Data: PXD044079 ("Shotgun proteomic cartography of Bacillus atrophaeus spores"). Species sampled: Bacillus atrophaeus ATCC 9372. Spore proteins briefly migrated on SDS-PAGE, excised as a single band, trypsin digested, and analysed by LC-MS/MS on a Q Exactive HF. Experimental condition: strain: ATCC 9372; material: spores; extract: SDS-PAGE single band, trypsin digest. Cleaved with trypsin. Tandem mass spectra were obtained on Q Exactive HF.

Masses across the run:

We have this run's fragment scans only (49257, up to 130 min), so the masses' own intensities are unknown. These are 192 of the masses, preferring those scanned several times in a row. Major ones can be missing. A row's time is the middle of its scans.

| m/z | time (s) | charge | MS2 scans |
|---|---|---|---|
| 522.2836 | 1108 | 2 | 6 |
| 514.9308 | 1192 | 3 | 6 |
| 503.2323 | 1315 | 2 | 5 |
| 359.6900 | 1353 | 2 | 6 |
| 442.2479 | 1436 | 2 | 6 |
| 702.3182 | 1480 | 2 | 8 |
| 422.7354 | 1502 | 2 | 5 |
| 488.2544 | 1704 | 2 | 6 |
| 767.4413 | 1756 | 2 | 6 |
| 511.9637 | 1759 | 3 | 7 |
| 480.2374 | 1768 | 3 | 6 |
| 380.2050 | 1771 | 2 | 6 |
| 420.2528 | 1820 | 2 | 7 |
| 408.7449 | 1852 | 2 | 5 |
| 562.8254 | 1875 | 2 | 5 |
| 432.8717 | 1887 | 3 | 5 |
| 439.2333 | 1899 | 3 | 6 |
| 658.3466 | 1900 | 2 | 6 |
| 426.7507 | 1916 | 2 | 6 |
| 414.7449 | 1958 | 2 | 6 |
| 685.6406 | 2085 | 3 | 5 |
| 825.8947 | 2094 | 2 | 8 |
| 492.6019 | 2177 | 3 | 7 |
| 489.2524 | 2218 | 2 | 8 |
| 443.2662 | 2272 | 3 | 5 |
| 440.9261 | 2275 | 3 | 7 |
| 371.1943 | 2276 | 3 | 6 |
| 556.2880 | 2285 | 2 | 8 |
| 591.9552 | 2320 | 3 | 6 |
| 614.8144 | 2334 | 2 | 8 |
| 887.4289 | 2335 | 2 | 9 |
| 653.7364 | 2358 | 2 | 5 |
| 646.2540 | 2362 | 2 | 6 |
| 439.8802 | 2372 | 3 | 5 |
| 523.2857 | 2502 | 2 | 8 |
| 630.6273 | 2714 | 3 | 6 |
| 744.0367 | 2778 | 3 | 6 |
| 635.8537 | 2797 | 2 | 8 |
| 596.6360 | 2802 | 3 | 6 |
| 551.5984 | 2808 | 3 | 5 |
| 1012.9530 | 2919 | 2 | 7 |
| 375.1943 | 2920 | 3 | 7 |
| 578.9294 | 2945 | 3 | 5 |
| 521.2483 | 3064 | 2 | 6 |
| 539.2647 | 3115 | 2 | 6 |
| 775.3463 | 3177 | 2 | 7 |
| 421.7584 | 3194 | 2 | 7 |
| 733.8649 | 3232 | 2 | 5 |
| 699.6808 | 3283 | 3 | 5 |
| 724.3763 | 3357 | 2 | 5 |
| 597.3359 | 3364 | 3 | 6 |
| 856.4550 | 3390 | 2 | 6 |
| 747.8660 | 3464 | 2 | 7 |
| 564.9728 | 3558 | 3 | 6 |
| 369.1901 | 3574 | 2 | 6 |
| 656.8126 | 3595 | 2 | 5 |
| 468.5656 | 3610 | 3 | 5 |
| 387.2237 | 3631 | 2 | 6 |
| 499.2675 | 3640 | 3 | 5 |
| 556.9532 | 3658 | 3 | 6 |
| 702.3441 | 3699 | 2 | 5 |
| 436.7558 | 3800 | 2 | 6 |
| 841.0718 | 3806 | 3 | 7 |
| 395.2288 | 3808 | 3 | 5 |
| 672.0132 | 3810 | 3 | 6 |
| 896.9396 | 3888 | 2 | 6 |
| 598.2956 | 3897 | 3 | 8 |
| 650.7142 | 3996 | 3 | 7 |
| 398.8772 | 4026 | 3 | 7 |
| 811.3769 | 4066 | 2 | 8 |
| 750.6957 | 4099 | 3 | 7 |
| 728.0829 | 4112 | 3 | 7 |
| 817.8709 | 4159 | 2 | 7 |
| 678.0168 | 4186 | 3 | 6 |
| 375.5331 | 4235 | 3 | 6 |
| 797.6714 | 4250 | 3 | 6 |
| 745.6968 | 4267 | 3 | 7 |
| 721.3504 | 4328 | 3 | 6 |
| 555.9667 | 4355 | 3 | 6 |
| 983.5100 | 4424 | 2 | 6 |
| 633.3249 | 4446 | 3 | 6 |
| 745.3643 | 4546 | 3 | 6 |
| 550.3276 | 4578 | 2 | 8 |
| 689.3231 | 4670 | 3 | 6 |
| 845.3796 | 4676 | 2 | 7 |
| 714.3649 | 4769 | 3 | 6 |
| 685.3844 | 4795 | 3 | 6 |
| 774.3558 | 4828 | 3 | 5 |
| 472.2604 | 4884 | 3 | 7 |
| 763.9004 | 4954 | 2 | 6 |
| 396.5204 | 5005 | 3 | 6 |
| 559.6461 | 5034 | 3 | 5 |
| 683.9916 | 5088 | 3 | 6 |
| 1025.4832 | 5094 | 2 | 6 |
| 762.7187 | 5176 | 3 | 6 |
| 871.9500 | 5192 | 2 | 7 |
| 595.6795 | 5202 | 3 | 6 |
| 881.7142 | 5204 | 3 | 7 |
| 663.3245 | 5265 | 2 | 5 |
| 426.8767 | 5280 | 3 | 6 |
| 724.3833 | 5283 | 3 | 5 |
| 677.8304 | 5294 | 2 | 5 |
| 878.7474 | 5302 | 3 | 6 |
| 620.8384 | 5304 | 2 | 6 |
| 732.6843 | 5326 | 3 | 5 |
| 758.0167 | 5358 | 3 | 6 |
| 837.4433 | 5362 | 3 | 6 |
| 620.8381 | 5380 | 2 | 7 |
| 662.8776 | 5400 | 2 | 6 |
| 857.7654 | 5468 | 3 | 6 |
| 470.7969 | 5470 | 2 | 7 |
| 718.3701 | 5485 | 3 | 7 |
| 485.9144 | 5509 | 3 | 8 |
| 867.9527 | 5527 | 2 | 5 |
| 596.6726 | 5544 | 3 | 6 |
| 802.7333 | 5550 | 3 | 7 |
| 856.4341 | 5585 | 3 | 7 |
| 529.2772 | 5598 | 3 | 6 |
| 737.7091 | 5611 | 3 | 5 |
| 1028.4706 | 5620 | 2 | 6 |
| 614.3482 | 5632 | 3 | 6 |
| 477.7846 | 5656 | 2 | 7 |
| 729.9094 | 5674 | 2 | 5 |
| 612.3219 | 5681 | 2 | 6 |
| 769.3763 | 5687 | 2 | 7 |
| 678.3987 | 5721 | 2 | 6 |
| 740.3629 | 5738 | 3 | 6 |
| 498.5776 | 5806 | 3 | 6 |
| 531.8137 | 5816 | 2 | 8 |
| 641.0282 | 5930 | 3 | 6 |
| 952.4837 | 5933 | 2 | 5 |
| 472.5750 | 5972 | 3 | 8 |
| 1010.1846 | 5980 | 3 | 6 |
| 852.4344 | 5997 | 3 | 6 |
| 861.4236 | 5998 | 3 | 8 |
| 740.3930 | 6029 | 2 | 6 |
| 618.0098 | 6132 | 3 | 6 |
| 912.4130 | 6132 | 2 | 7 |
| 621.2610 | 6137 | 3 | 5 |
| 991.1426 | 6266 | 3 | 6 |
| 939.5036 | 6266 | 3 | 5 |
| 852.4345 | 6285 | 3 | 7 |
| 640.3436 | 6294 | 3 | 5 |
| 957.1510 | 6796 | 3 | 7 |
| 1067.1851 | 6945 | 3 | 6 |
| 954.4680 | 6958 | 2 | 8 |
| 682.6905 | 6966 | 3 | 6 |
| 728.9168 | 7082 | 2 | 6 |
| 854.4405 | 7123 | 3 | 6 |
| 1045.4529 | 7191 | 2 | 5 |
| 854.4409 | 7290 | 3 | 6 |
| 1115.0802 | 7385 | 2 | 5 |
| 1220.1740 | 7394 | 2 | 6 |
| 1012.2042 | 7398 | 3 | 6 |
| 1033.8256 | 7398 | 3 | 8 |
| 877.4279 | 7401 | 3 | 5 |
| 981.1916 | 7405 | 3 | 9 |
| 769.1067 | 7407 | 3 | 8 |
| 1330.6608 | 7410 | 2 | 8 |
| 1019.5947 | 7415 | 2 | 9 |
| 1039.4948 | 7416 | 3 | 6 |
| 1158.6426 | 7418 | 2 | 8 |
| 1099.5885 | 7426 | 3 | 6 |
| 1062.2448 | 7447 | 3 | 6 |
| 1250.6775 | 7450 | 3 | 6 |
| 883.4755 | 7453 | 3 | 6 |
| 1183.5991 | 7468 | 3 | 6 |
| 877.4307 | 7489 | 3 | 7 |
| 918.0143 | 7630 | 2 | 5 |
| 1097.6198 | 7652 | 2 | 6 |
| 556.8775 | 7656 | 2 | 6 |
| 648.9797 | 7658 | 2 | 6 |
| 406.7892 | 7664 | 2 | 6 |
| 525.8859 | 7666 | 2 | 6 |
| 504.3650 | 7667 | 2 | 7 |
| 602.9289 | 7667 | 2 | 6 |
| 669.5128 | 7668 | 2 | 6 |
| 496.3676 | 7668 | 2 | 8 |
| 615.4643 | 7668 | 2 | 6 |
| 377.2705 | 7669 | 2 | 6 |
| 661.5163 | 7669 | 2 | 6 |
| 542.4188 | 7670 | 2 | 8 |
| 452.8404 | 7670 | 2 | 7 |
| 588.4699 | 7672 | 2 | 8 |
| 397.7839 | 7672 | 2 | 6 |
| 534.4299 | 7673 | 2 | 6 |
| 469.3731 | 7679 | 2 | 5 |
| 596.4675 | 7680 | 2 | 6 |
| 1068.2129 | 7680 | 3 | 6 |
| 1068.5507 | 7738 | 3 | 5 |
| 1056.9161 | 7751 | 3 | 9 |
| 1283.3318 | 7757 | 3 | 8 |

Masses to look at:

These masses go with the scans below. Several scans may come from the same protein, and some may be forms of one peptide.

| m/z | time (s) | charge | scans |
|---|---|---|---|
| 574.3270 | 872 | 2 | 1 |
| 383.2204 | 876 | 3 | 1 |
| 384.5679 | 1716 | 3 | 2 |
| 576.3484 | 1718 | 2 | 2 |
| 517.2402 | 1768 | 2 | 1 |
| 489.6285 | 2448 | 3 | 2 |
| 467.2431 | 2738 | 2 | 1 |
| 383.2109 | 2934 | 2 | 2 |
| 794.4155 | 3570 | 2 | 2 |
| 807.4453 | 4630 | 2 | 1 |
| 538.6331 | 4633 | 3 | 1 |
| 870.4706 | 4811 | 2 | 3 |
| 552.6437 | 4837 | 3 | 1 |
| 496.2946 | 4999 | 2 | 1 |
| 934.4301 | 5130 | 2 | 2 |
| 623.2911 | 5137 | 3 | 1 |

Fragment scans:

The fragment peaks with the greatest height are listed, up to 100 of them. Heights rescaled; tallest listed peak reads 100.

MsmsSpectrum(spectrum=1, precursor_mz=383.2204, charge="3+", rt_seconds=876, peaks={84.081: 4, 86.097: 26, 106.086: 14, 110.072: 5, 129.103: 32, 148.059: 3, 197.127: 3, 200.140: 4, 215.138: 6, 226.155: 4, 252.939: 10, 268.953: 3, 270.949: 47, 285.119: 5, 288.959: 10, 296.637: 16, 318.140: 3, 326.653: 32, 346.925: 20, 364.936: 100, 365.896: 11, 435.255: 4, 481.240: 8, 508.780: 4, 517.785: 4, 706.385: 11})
Potential peptides:
#1 LEAKPKPVHE (firm)
Annotated peaks: 84.081 -> immonium K-NH3 | 86.097 -> immonium L/I | 110.072 -> immonium H | 148.059 -> y1 | 215.138 -> a2 | 285.119 -> y2 | 481.240 -> y4 | 508.780 -> y9-H2O++ | 517.785 -> y9++ | 706.385 -> y6

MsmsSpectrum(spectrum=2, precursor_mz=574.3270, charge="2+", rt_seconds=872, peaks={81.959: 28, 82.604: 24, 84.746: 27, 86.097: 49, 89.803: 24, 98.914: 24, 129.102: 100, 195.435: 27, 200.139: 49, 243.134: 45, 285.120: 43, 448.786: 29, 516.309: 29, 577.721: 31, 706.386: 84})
Potential peptides:
#1 LEAKPKPVHE (good)
Annotated peaks: 86.097 -> immonium L/I | 243.134 -> b2 | 285.120 -> y2 | 706.386 -> y6

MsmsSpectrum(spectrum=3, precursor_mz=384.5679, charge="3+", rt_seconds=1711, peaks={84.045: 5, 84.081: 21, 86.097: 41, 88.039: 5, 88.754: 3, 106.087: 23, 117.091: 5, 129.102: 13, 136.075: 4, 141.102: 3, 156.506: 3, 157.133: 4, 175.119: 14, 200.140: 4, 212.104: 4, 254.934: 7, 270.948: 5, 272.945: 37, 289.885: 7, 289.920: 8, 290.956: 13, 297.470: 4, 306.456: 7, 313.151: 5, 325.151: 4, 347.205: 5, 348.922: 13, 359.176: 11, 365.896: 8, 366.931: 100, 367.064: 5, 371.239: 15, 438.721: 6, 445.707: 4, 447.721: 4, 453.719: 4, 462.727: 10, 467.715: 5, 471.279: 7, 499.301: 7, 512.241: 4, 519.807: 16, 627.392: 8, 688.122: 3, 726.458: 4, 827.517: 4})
Potential peptides:
#1 LPNTVKQPVR (firm)
Annotated peaks: 84.045 -> immonium Q-NH3 | 84.081 -> immonium K-NH3 | 86.097 -> immonium L/I | 175.119 -> y1 | 313.151 -> internal PNT | 371.239 -> y3 | 471.279 -> y8++ | 499.301 -> y4 | 519.807 -> y9++ | 627.392 -> y5 | 726.458 -> y6 | 827.517 -> y7

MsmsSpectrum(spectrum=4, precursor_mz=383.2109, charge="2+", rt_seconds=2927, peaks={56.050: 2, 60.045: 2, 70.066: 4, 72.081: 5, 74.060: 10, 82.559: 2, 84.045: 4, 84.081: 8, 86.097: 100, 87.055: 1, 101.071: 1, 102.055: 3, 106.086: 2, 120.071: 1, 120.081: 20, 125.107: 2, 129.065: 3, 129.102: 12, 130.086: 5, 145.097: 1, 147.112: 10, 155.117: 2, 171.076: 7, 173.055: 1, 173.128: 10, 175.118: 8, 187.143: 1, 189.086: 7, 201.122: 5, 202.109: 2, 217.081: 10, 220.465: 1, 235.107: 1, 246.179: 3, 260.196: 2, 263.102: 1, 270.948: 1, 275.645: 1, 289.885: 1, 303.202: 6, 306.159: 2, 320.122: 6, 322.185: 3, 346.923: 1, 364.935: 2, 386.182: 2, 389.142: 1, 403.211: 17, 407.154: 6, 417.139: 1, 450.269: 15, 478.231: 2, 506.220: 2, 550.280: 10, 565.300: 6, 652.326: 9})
Potential peptides:
#1 LSDFGVK (firm)
Annotated peaks: 60.045 -> immonium S | 72.081 -> immonium V | 84.081 -> immonium K-NH3 | 86.097 -> immonium L/I | 120.081 -> immonium F | 129.102 -> y1-H2O | 130.086 -> y1-NH3 | 147.112 -> y1 | 173.128 -> a2 | 201.122 -> b2 | 235.107 -> internal DF-CO | 246.179 -> y2 | 263.102 -> internal DF | 303.202 -> y3 | 320.122 -> internal DFG | 407.154 -> internal SDFG | 450.269 -> y4 | 565.300 -> y5 | 652.326 -> y6

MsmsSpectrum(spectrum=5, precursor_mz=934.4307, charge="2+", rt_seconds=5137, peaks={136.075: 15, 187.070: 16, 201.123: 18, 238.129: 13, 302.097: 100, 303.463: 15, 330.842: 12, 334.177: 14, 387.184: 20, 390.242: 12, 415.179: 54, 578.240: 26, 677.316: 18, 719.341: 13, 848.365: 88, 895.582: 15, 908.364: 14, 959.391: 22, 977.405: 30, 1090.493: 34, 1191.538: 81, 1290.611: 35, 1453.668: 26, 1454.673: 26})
Potential peptides:
#1 DADIYVTLEPC(cam)SHYGK (firm)
Annotated peaks: 136.075 -> immonium Y | 187.070 -> b2 | 201.123 -> internal VT | 302.097 -> b3 | 387.184 -> a4 | 415.179 -> b4 | 578.240 -> b5 | 677.316 -> b6 | 848.365 -> y7 | 959.391 -> y8-H2O | 977.405 -> y8 | 1090.493 -> y9 | 1191.538 -> y10 | 1290.611 -> y11 | 1453.668 -> y12 | 1454.673 -> y12 isotope

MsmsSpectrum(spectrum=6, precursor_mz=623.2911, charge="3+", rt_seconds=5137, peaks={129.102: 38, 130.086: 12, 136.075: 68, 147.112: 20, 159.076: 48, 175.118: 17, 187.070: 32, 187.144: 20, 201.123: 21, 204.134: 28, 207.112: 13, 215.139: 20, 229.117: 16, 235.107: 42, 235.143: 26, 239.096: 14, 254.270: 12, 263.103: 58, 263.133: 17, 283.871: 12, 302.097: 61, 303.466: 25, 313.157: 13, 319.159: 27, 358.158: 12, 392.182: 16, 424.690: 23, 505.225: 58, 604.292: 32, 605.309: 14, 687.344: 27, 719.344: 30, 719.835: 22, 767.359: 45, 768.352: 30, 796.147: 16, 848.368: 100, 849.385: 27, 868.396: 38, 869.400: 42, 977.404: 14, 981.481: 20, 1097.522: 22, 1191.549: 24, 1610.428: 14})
The same neutral mass as scan 5, in a different charge state and at about the same time. Shared peaks include that scan's b2, b3, y7, y8 and y10.
Potential peptides:
#1 DADIYVTLEPC(cam)SHYGK (good)
Annotated peaks: 129.102 -> y1-H2O | 130.086 -> y1-NH3 | 136.075 -> immonium Y | 147.112 -> y1 | 159.076 -> a2 | 187.070 -> b2 | 204.134 -> y2 | 302.097 -> b3 | 392.182 -> internal DIY | 424.690 -> y7++ | 848.368 -> y7 | 868.396 -> y15-NH3++ | 977.404 -> y8 | 1191.549 -> y10

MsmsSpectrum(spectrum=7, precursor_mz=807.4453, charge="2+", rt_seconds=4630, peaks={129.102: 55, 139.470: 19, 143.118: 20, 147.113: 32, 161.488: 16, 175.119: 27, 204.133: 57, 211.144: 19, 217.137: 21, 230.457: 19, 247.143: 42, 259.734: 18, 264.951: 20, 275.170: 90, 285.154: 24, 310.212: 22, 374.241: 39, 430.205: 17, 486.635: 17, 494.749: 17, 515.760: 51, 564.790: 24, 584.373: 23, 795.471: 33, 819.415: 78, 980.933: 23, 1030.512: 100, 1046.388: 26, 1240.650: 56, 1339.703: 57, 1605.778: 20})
Potential peptides:
#1 VFVAMRDPNPLVAGK (firm)
Annotated peaks: 129.102 -> y1-H2O | 147.113 -> y1 | 204.133 -> y2 | 211.144 -> internal PL | 247.143 -> b2 | 275.170 -> y3 | 310.212 -> internal PLV | 374.241 -> y4 | 515.760 -> b9++ | 584.373 -> y6 | 795.471 -> y8 | 819.415 -> b7 | 1030.512 -> b9 | 1240.650 -> b11 | 1339.703 -> b12

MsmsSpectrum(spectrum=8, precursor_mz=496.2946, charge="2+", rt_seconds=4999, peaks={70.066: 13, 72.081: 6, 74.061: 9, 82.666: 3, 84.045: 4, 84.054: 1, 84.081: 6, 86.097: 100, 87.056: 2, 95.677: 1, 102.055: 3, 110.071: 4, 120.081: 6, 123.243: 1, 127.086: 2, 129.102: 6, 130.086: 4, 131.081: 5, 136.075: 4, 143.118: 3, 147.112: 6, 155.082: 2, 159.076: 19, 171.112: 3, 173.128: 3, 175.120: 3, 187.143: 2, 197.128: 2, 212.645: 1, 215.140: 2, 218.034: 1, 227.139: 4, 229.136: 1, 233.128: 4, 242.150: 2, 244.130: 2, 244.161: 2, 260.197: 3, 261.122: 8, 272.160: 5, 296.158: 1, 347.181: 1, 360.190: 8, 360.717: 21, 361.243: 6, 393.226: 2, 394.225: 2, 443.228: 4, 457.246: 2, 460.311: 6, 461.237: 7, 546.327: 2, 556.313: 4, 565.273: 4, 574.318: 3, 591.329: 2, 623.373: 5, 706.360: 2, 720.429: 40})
Potential peptides:
#1 TGLPYVTLK (firm)
Annotated peaks: 70.066 -> immonium P | 72.081 -> immonium V | 74.061 -> a1 | 84.081 -> immonium K-NH3 | 86.097 -> immonium L/I | 129.102 -> y1-H2O | 130.086 -> y1-NH3 | 131.081 -> a2 | 136.075 -> immonium Y | 143.118 -> internal GL-CO | 147.112 -> y1 | 159.076 -> b2 | 171.112 -> internal GL | 187.143 -> internal TL-CO | 197.128 -> internal TL-H2O | 215.140 -> internal TL | 233.128 -> internal PY-CO | 260.197 -> y2 | 261.122 -> internal PY | 272.160 -> b3 | 360.190 -> internal PYV | 360.717 -> y6++ | 361.243 -> y3 | 460.311 -> y4 | 461.237 -> internal PYVT | 574.318 -> internal PYVTL | 623.373 -> y5 | 720.429 -> y6

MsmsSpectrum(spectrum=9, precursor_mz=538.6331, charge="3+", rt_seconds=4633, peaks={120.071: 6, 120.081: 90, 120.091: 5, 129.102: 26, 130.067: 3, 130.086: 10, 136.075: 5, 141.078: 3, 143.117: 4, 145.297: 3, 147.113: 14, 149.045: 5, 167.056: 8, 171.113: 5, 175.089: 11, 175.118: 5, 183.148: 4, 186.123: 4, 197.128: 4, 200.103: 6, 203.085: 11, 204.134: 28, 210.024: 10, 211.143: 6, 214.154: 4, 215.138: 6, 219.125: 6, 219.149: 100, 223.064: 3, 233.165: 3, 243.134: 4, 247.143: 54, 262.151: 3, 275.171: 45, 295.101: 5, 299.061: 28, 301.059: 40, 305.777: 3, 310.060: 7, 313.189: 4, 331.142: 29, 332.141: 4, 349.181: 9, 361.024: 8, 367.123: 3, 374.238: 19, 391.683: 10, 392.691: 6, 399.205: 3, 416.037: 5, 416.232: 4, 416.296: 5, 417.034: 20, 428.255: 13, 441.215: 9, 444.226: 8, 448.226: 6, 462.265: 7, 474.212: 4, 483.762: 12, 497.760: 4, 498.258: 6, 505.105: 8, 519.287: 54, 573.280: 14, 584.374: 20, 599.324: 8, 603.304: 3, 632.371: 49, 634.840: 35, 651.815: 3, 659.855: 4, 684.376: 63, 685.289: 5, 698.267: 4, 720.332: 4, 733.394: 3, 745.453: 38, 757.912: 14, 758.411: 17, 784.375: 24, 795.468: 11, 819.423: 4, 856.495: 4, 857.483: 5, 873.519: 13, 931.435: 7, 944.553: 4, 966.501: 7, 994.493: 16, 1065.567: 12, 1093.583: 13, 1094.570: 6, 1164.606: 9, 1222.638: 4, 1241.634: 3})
The same neutral mass as scan 7, at another charge and at about the same time. The peaks in common include that scan's b2, b7, y1, y2, y3, y4, y6 and y8.
Potential peptides:
#1 VFVAMRDPNPLVAGK (firm)
Annotated peaks: 120.081 -> immonium F | 129.102 -> y1-H2O | 130.086 -> y1-NH3 | 143.117 -> internal VA-CO | 147.113 -> y1 | 171.113 -> internal VA | 175.089 -> internal AM-CO | 183.148 -> internal PL-CO | 186.123 -> y2-H2O | 203.085 -> internal AM | 204.134 -> y2 | 211.143 -> internal PL | 219.149 -> a2 | 247.143 -> b2 | 275.171 -> y3 | 374.238 -> y4 | 474.212 -> internal AMRD | 584.374 -> y6 | 599.324 -> y11++ | 634.840 -> y12++ | 684.376 -> y13++ | 757.912 -> y14++ | 758.411 -> y14++ isotope | 795.468 -> y8 | 819.423 -> b7 | 1222.638 -> b11-H2O

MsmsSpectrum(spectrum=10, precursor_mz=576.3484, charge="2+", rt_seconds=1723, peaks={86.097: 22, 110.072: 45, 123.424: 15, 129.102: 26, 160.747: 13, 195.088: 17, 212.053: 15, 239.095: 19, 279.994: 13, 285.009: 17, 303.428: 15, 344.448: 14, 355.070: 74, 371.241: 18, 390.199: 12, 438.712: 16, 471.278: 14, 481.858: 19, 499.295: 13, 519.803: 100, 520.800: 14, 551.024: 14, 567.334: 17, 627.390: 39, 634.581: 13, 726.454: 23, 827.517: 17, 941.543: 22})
Same neutral mass as scan 3, at another charge and at about the same time. The peaks in common include scan 3's y3, y4, y5, y6, y7, y8++ and y9++.
Potential peptides:
#1 LPNTVKQPVR (firm)
Annotated peaks: 86.097 -> immonium L/I | 371.241 -> y3 | 471.278 -> y8++ | 499.295 -> y4 | 519.803 -> y9++ | 567.334 -> prec-H2O++ | 627.390 -> y5 | 726.454 -> y6 | 827.517 -> y7 | 941.543 -> y8

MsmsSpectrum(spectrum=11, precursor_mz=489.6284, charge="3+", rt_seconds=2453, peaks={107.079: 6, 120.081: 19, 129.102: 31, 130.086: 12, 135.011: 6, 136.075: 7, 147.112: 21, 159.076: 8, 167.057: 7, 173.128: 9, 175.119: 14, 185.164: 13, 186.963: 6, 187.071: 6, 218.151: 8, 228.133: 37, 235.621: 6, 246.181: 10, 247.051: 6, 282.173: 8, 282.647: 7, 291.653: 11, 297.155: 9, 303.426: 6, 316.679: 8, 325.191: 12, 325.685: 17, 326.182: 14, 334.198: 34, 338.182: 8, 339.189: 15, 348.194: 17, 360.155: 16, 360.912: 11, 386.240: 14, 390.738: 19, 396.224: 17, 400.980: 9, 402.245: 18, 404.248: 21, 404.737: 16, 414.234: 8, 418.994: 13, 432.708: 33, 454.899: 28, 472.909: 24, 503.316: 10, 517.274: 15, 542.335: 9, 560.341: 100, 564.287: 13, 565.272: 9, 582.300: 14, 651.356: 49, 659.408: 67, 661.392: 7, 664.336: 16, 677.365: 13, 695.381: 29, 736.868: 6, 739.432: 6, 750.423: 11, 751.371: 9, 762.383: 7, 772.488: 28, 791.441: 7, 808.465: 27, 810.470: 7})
Potential peptides:
#1 KTHQSILVGVGTVK (firm)
Annotated peaks: 129.102 -> y1-H2O | 130.086 -> y1-NH3 | 147.112 -> y1 | 159.076 -> internal GT | 246.181 -> y2 | 282.647 -> b5-H2O++ | 291.653 -> b5++ | 339.189 -> b6-H2O++ | 348.194 -> b6++ | 386.240 -> y4-H2O | 396.224 -> b7-NH3++ | 404.248 -> y4 | 404.737 -> b7++ | 503.316 -> y5 | 542.335 -> y6-H2O | 560.341 -> y6 | 564.287 -> b5-H2O | 565.272 -> b5-NH3 | 582.300 -> b5 | 659.408 -> y7 | 677.365 -> b6-H2O | 695.381 -> b6 | 772.488 -> y8 | 791.441 -> b7-NH3 | 808.465 -> b7

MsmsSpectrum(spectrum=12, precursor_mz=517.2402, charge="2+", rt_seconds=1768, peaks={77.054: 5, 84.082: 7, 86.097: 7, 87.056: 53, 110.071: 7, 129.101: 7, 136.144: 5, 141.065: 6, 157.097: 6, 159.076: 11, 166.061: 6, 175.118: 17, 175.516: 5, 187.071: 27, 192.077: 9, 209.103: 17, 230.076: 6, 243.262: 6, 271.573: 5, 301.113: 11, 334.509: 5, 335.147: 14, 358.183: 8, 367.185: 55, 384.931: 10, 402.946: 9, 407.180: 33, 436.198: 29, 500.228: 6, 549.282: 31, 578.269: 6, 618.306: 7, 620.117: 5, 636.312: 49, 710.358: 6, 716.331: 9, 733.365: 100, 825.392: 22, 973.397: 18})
Potential peptides:
#1 ADNPSLTC(cam)R (firm)
Annotated peaks: 86.097 -> immonium L/I | 87.056 -> immonium N | 159.076 -> a2 | 175.118 -> y1 | 187.071 -> b2 | 230.076 -> internal DN | 301.113 -> b3 | 335.147 -> y2 | 358.183 -> y6-H2O++ | 367.185 -> y6++ | 436.198 -> y3 | 549.282 -> y4 | 618.306 -> y5-H2O | 636.312 -> y5 | 716.331 -> y6-NH3 | 733.365 -> y6

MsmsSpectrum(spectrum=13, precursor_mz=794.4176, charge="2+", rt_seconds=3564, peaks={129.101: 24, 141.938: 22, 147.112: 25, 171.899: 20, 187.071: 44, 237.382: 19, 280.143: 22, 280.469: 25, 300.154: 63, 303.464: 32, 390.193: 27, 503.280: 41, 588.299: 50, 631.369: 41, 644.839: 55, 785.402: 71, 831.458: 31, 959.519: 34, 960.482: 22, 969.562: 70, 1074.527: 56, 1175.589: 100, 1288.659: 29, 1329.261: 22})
Potential peptides:
#1 EGILTDQAEKLNEK (firm)
Annotated peaks: 129.101 -> y1-H2O | 147.112 -> y1 | 187.071 -> b2 | 300.154 -> b3 | 390.193 -> y3 | 503.280 -> y4 | 588.299 -> y10++ | 631.369 -> y5 | 644.839 -> y11++ | 785.402 -> prec-H2O++ | 831.458 -> y7 | 959.519 -> y8 | 1074.527 -> y9 | 1175.589 -> y10 | 1288.659 -> y11

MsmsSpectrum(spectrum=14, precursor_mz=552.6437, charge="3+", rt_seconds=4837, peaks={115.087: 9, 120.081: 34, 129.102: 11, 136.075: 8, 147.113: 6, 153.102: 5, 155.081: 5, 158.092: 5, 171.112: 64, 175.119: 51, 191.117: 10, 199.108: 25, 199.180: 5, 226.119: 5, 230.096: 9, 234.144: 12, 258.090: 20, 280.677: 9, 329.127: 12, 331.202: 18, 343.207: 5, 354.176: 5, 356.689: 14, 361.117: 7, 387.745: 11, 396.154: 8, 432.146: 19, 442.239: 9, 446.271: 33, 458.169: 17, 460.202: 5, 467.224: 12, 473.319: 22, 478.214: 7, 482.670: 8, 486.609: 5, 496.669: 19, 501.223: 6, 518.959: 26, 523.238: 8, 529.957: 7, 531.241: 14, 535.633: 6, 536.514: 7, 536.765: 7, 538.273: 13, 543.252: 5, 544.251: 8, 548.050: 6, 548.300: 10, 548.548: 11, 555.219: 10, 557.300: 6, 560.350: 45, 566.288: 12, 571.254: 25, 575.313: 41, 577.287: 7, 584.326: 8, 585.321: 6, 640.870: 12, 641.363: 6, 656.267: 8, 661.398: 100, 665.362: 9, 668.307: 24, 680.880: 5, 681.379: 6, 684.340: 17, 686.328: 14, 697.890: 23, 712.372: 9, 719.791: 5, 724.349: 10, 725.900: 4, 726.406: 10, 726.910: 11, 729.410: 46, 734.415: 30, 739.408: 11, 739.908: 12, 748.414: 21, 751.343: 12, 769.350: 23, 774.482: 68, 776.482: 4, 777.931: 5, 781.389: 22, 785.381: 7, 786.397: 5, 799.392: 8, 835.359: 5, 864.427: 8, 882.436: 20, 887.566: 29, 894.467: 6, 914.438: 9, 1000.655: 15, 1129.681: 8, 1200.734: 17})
Potential peptides:
#1 TPPC(cam)AELIITSGIKR (firm)
Annotated peaks: 158.092 -> y1-NH3 | 171.112 -> a2 | 175.119 -> y1 | 199.108 -> b2 | 230.096 -> internal PC(cam)-CO | 258.090 -> internal PC(cam) | 280.677 -> y5++ | 329.127 -> internal PC(cam)A | 331.202 -> y6++ | 361.117 -> internal C(cam)AE | 387.745 -> y7++ | 458.169 -> internal PC(cam)AE | 473.319 -> y4 | 486.609 -> y13+++ | 518.959 -> y14+++ | 555.219 -> internal PPC(cam)AE | 560.350 -> y5 | 571.254 -> internal PC(cam)AEL | 656.267 -> b6 | 661.398 -> y6 | 668.307 -> internal PPC(cam)AEL | 680.880 -> y12++ | 681.379 -> y12++ isotope | 684.340 -> internal PC(cam)AELI | 729.410 -> y13++ | 751.343 -> b7-H2O | 769.350 -> b7 | 774.482 -> y7 | 777.931 -> y14++ | 864.427 -> b8-H2O | 882.436 -> b8 | 887.566 -> y8 | 1000.655 -> y9 | 1129.681 -> y10 | 1200.734 -> y11

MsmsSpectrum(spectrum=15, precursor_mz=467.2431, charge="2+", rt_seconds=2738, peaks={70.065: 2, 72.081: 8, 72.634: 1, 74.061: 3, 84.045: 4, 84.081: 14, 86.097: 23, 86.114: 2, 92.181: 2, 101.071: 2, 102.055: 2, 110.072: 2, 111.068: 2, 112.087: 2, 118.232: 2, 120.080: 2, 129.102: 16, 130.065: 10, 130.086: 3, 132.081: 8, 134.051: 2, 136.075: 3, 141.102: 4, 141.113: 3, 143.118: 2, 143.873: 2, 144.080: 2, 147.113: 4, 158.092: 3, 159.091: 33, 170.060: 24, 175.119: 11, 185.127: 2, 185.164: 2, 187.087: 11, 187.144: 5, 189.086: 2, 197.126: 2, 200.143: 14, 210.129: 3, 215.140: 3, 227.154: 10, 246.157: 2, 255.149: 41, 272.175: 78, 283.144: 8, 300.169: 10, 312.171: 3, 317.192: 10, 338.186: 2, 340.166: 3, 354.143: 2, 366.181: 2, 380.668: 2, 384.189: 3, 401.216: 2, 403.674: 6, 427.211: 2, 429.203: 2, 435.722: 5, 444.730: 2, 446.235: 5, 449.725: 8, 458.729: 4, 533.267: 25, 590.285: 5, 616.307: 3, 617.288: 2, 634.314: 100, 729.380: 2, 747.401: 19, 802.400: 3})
Potential peptides:
#1 WITSEAAR (firm)
Annotated peaks: 74.061 -> immonium T | 84.045 -> immonium E-H2O | 86.097 -> immonium L/I | 102.055 -> immonium E | 112.087 -> immonium R-NH3 | 158.092 -> y1-NH3 | 159.091 -> immonium W | 175.119 -> y1 | 187.144 -> internal IT-CO | 189.086 -> internal TS | 197.126 -> internal IT-H2O | 215.140 -> internal IT | 246.157 -> y2 | 272.175 -> a2 | 300.169 -> b2 | 317.192 -> y3 | 401.216 -> b3 | 429.203 -> y4-NH3 | 446.235 -> y4 | 458.729 -> prec-NH3++ | 533.267 -> y5 | 616.307 -> y6-H2O | 617.288 -> b5 | 634.314 -> y6 | 729.380 -> y7-H2O | 747.401 -> y7

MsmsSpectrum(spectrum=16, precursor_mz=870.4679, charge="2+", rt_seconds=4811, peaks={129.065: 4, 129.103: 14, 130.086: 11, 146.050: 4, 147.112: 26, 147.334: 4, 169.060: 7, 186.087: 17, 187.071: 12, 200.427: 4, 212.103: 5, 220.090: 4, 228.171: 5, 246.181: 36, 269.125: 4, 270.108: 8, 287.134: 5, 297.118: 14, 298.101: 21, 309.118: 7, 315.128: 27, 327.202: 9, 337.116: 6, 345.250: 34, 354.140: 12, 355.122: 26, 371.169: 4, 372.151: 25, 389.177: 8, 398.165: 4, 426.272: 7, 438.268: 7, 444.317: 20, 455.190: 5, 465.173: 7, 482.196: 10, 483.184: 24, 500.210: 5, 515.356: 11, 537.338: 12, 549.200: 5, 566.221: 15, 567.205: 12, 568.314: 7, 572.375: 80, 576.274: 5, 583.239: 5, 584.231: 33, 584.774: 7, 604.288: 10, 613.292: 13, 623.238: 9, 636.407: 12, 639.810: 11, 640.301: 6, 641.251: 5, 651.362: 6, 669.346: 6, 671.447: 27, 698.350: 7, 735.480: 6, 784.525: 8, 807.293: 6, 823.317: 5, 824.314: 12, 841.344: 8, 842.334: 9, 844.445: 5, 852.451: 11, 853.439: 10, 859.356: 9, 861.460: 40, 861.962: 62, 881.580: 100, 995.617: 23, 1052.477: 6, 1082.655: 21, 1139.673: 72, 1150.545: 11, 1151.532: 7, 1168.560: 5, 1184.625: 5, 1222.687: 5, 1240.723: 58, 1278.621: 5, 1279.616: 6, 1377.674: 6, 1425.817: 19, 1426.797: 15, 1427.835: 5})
Potential peptides:
#1 QGEGQTGSNPLVGAVVVK (firm)
Annotated peaks: 129.065 -> internal GA | 129.103 -> y1-H2O | 130.086 -> y1-NH3 | 147.112 -> y1 | 169.060 -> b2-NH3 | 186.087 -> b2 | 187.071 -> internal GE | 212.103 -> internal NP | 228.171 -> y2-H2O | 246.181 -> y2 | 287.134 -> a3 | 297.118 -> b3-H2O | 298.101 -> b3-NH3 | 315.128 -> b3 | 327.202 -> internal VGAV | 345.250 -> y3 | 354.140 -> b4-H2O | 355.122 -> b4-NH3 | 372.151 -> b4 | 438.268 -> internal PLVGA | 444.317 -> y4 | 482.196 -> b5-H2O | 483.184 -> b5-NH3 | 500.210 -> b5 | 515.356 -> y5 | 537.338 -> internal PLVGAV | 572.375 -> y6 | 583.239 -> b6-H2O | 584.231 -> b6-NH3 | 641.251 -> b7-NH3 | 671.447 -> y7 | 784.525 -> y8 | 841.344 -> b9-H2O | 842.334 -> b9-NH3 | 859.356 -> b9 | 861.460 -> prec-H2O++ | 861.962 -> prec-NH3++ | 881.580 -> y9 | 995.617 -> y10 | 1052.477 -> b11-NH3 | 1082.655 -> y11 | 1139.673 -> y12 | 1150.545 -> b12-H2O | 1151.532 -> b12-NH3 | 1168.560 -> b12 | 1240.723 -> y13 | 1278.621 -> b14-H2O | 1279.616 -> b14-H2O isotope | 1377.674 -> b15-H2O | 1425.817 -> y15

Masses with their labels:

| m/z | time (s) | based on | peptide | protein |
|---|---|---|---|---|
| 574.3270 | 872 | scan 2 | LEAKPKPVHE | Riboflavin biosynthesis protein RibD (A0ABN3ZES1) |
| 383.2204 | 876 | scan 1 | LEAKPKPVHE | Riboflavin biosynthesis protein RibD (A0ABN3ZES1) |
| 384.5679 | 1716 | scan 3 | LPNTVKQPVR | Riboflavin biosynthesis protein RibD (A0ABN3ZES1) |
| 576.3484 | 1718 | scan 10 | LPNTVKQPVR | Riboflavin biosynthesis protein RibD (A0ABN3ZES1) |
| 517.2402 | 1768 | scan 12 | ADNPSLTC(cam)R | Riboflavin biosynthesis protein RibD (A0ABN3ZES1) |
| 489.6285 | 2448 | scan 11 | KTHQSILVGVGTVK | Riboflavin biosynthesis protein RibD (A0ABN3ZES1) |
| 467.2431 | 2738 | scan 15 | WITSEAAR | Riboflavin biosynthesis protein RibD (A0ABN3ZES1) |
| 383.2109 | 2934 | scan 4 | LSDFGVK | Riboflavin biosynthesis protein RibD (A0ABN3ZES1) |
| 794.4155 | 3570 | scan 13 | EGILTDQAEKLNEK | Riboflavin biosynthesis protein RibD (A0ABN3ZES1) |
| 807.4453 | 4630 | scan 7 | VFVAMRDPNPLVAGK | Riboflavin biosynthesis protein RibD (A0ABN3ZES1) |
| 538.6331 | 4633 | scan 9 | VFVAMRDPNPLVAGK | Riboflavin biosynthesis protein RibD (A0ABN3ZES1) |
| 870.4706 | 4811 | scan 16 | QGEGQTGSNPLVGAVVVK | Riboflavin biosynthesis protein RibD (A0ABN3ZES1) |
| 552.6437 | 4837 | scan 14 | TPPC(cam)AELIITSGIKR | Riboflavin biosynthesis protein RibD (A0ABN3ZES1) |
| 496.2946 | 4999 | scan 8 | TGLPYVTLK | Riboflavin biosynthesis protein RibD (A0ABN3ZES1) |
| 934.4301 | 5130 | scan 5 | DADIYVTLEPC(cam)SHYGK | Riboflavin biosynthesis protein RibD (A0ABN3ZES1) |
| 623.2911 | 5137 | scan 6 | DADIYVTLEPC(cam)SHYGK | Riboflavin biosynthesis protein RibD (A0ABN3ZES1) |

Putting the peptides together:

- Scans 1, 2, 3, 4, 5, 6, 7, 8, 9, 10, 11, 12, 13, 14, 15 and 16: 12 peptides of Riboflavin biosynthesis protein RibD (BATR1942_09520, A0ABN3ZES1). These scans cover residues 15-32, 64-109, 123-136, 143-151, 169-176, 184-216, 255-261 and 354-363 of its 363 residues.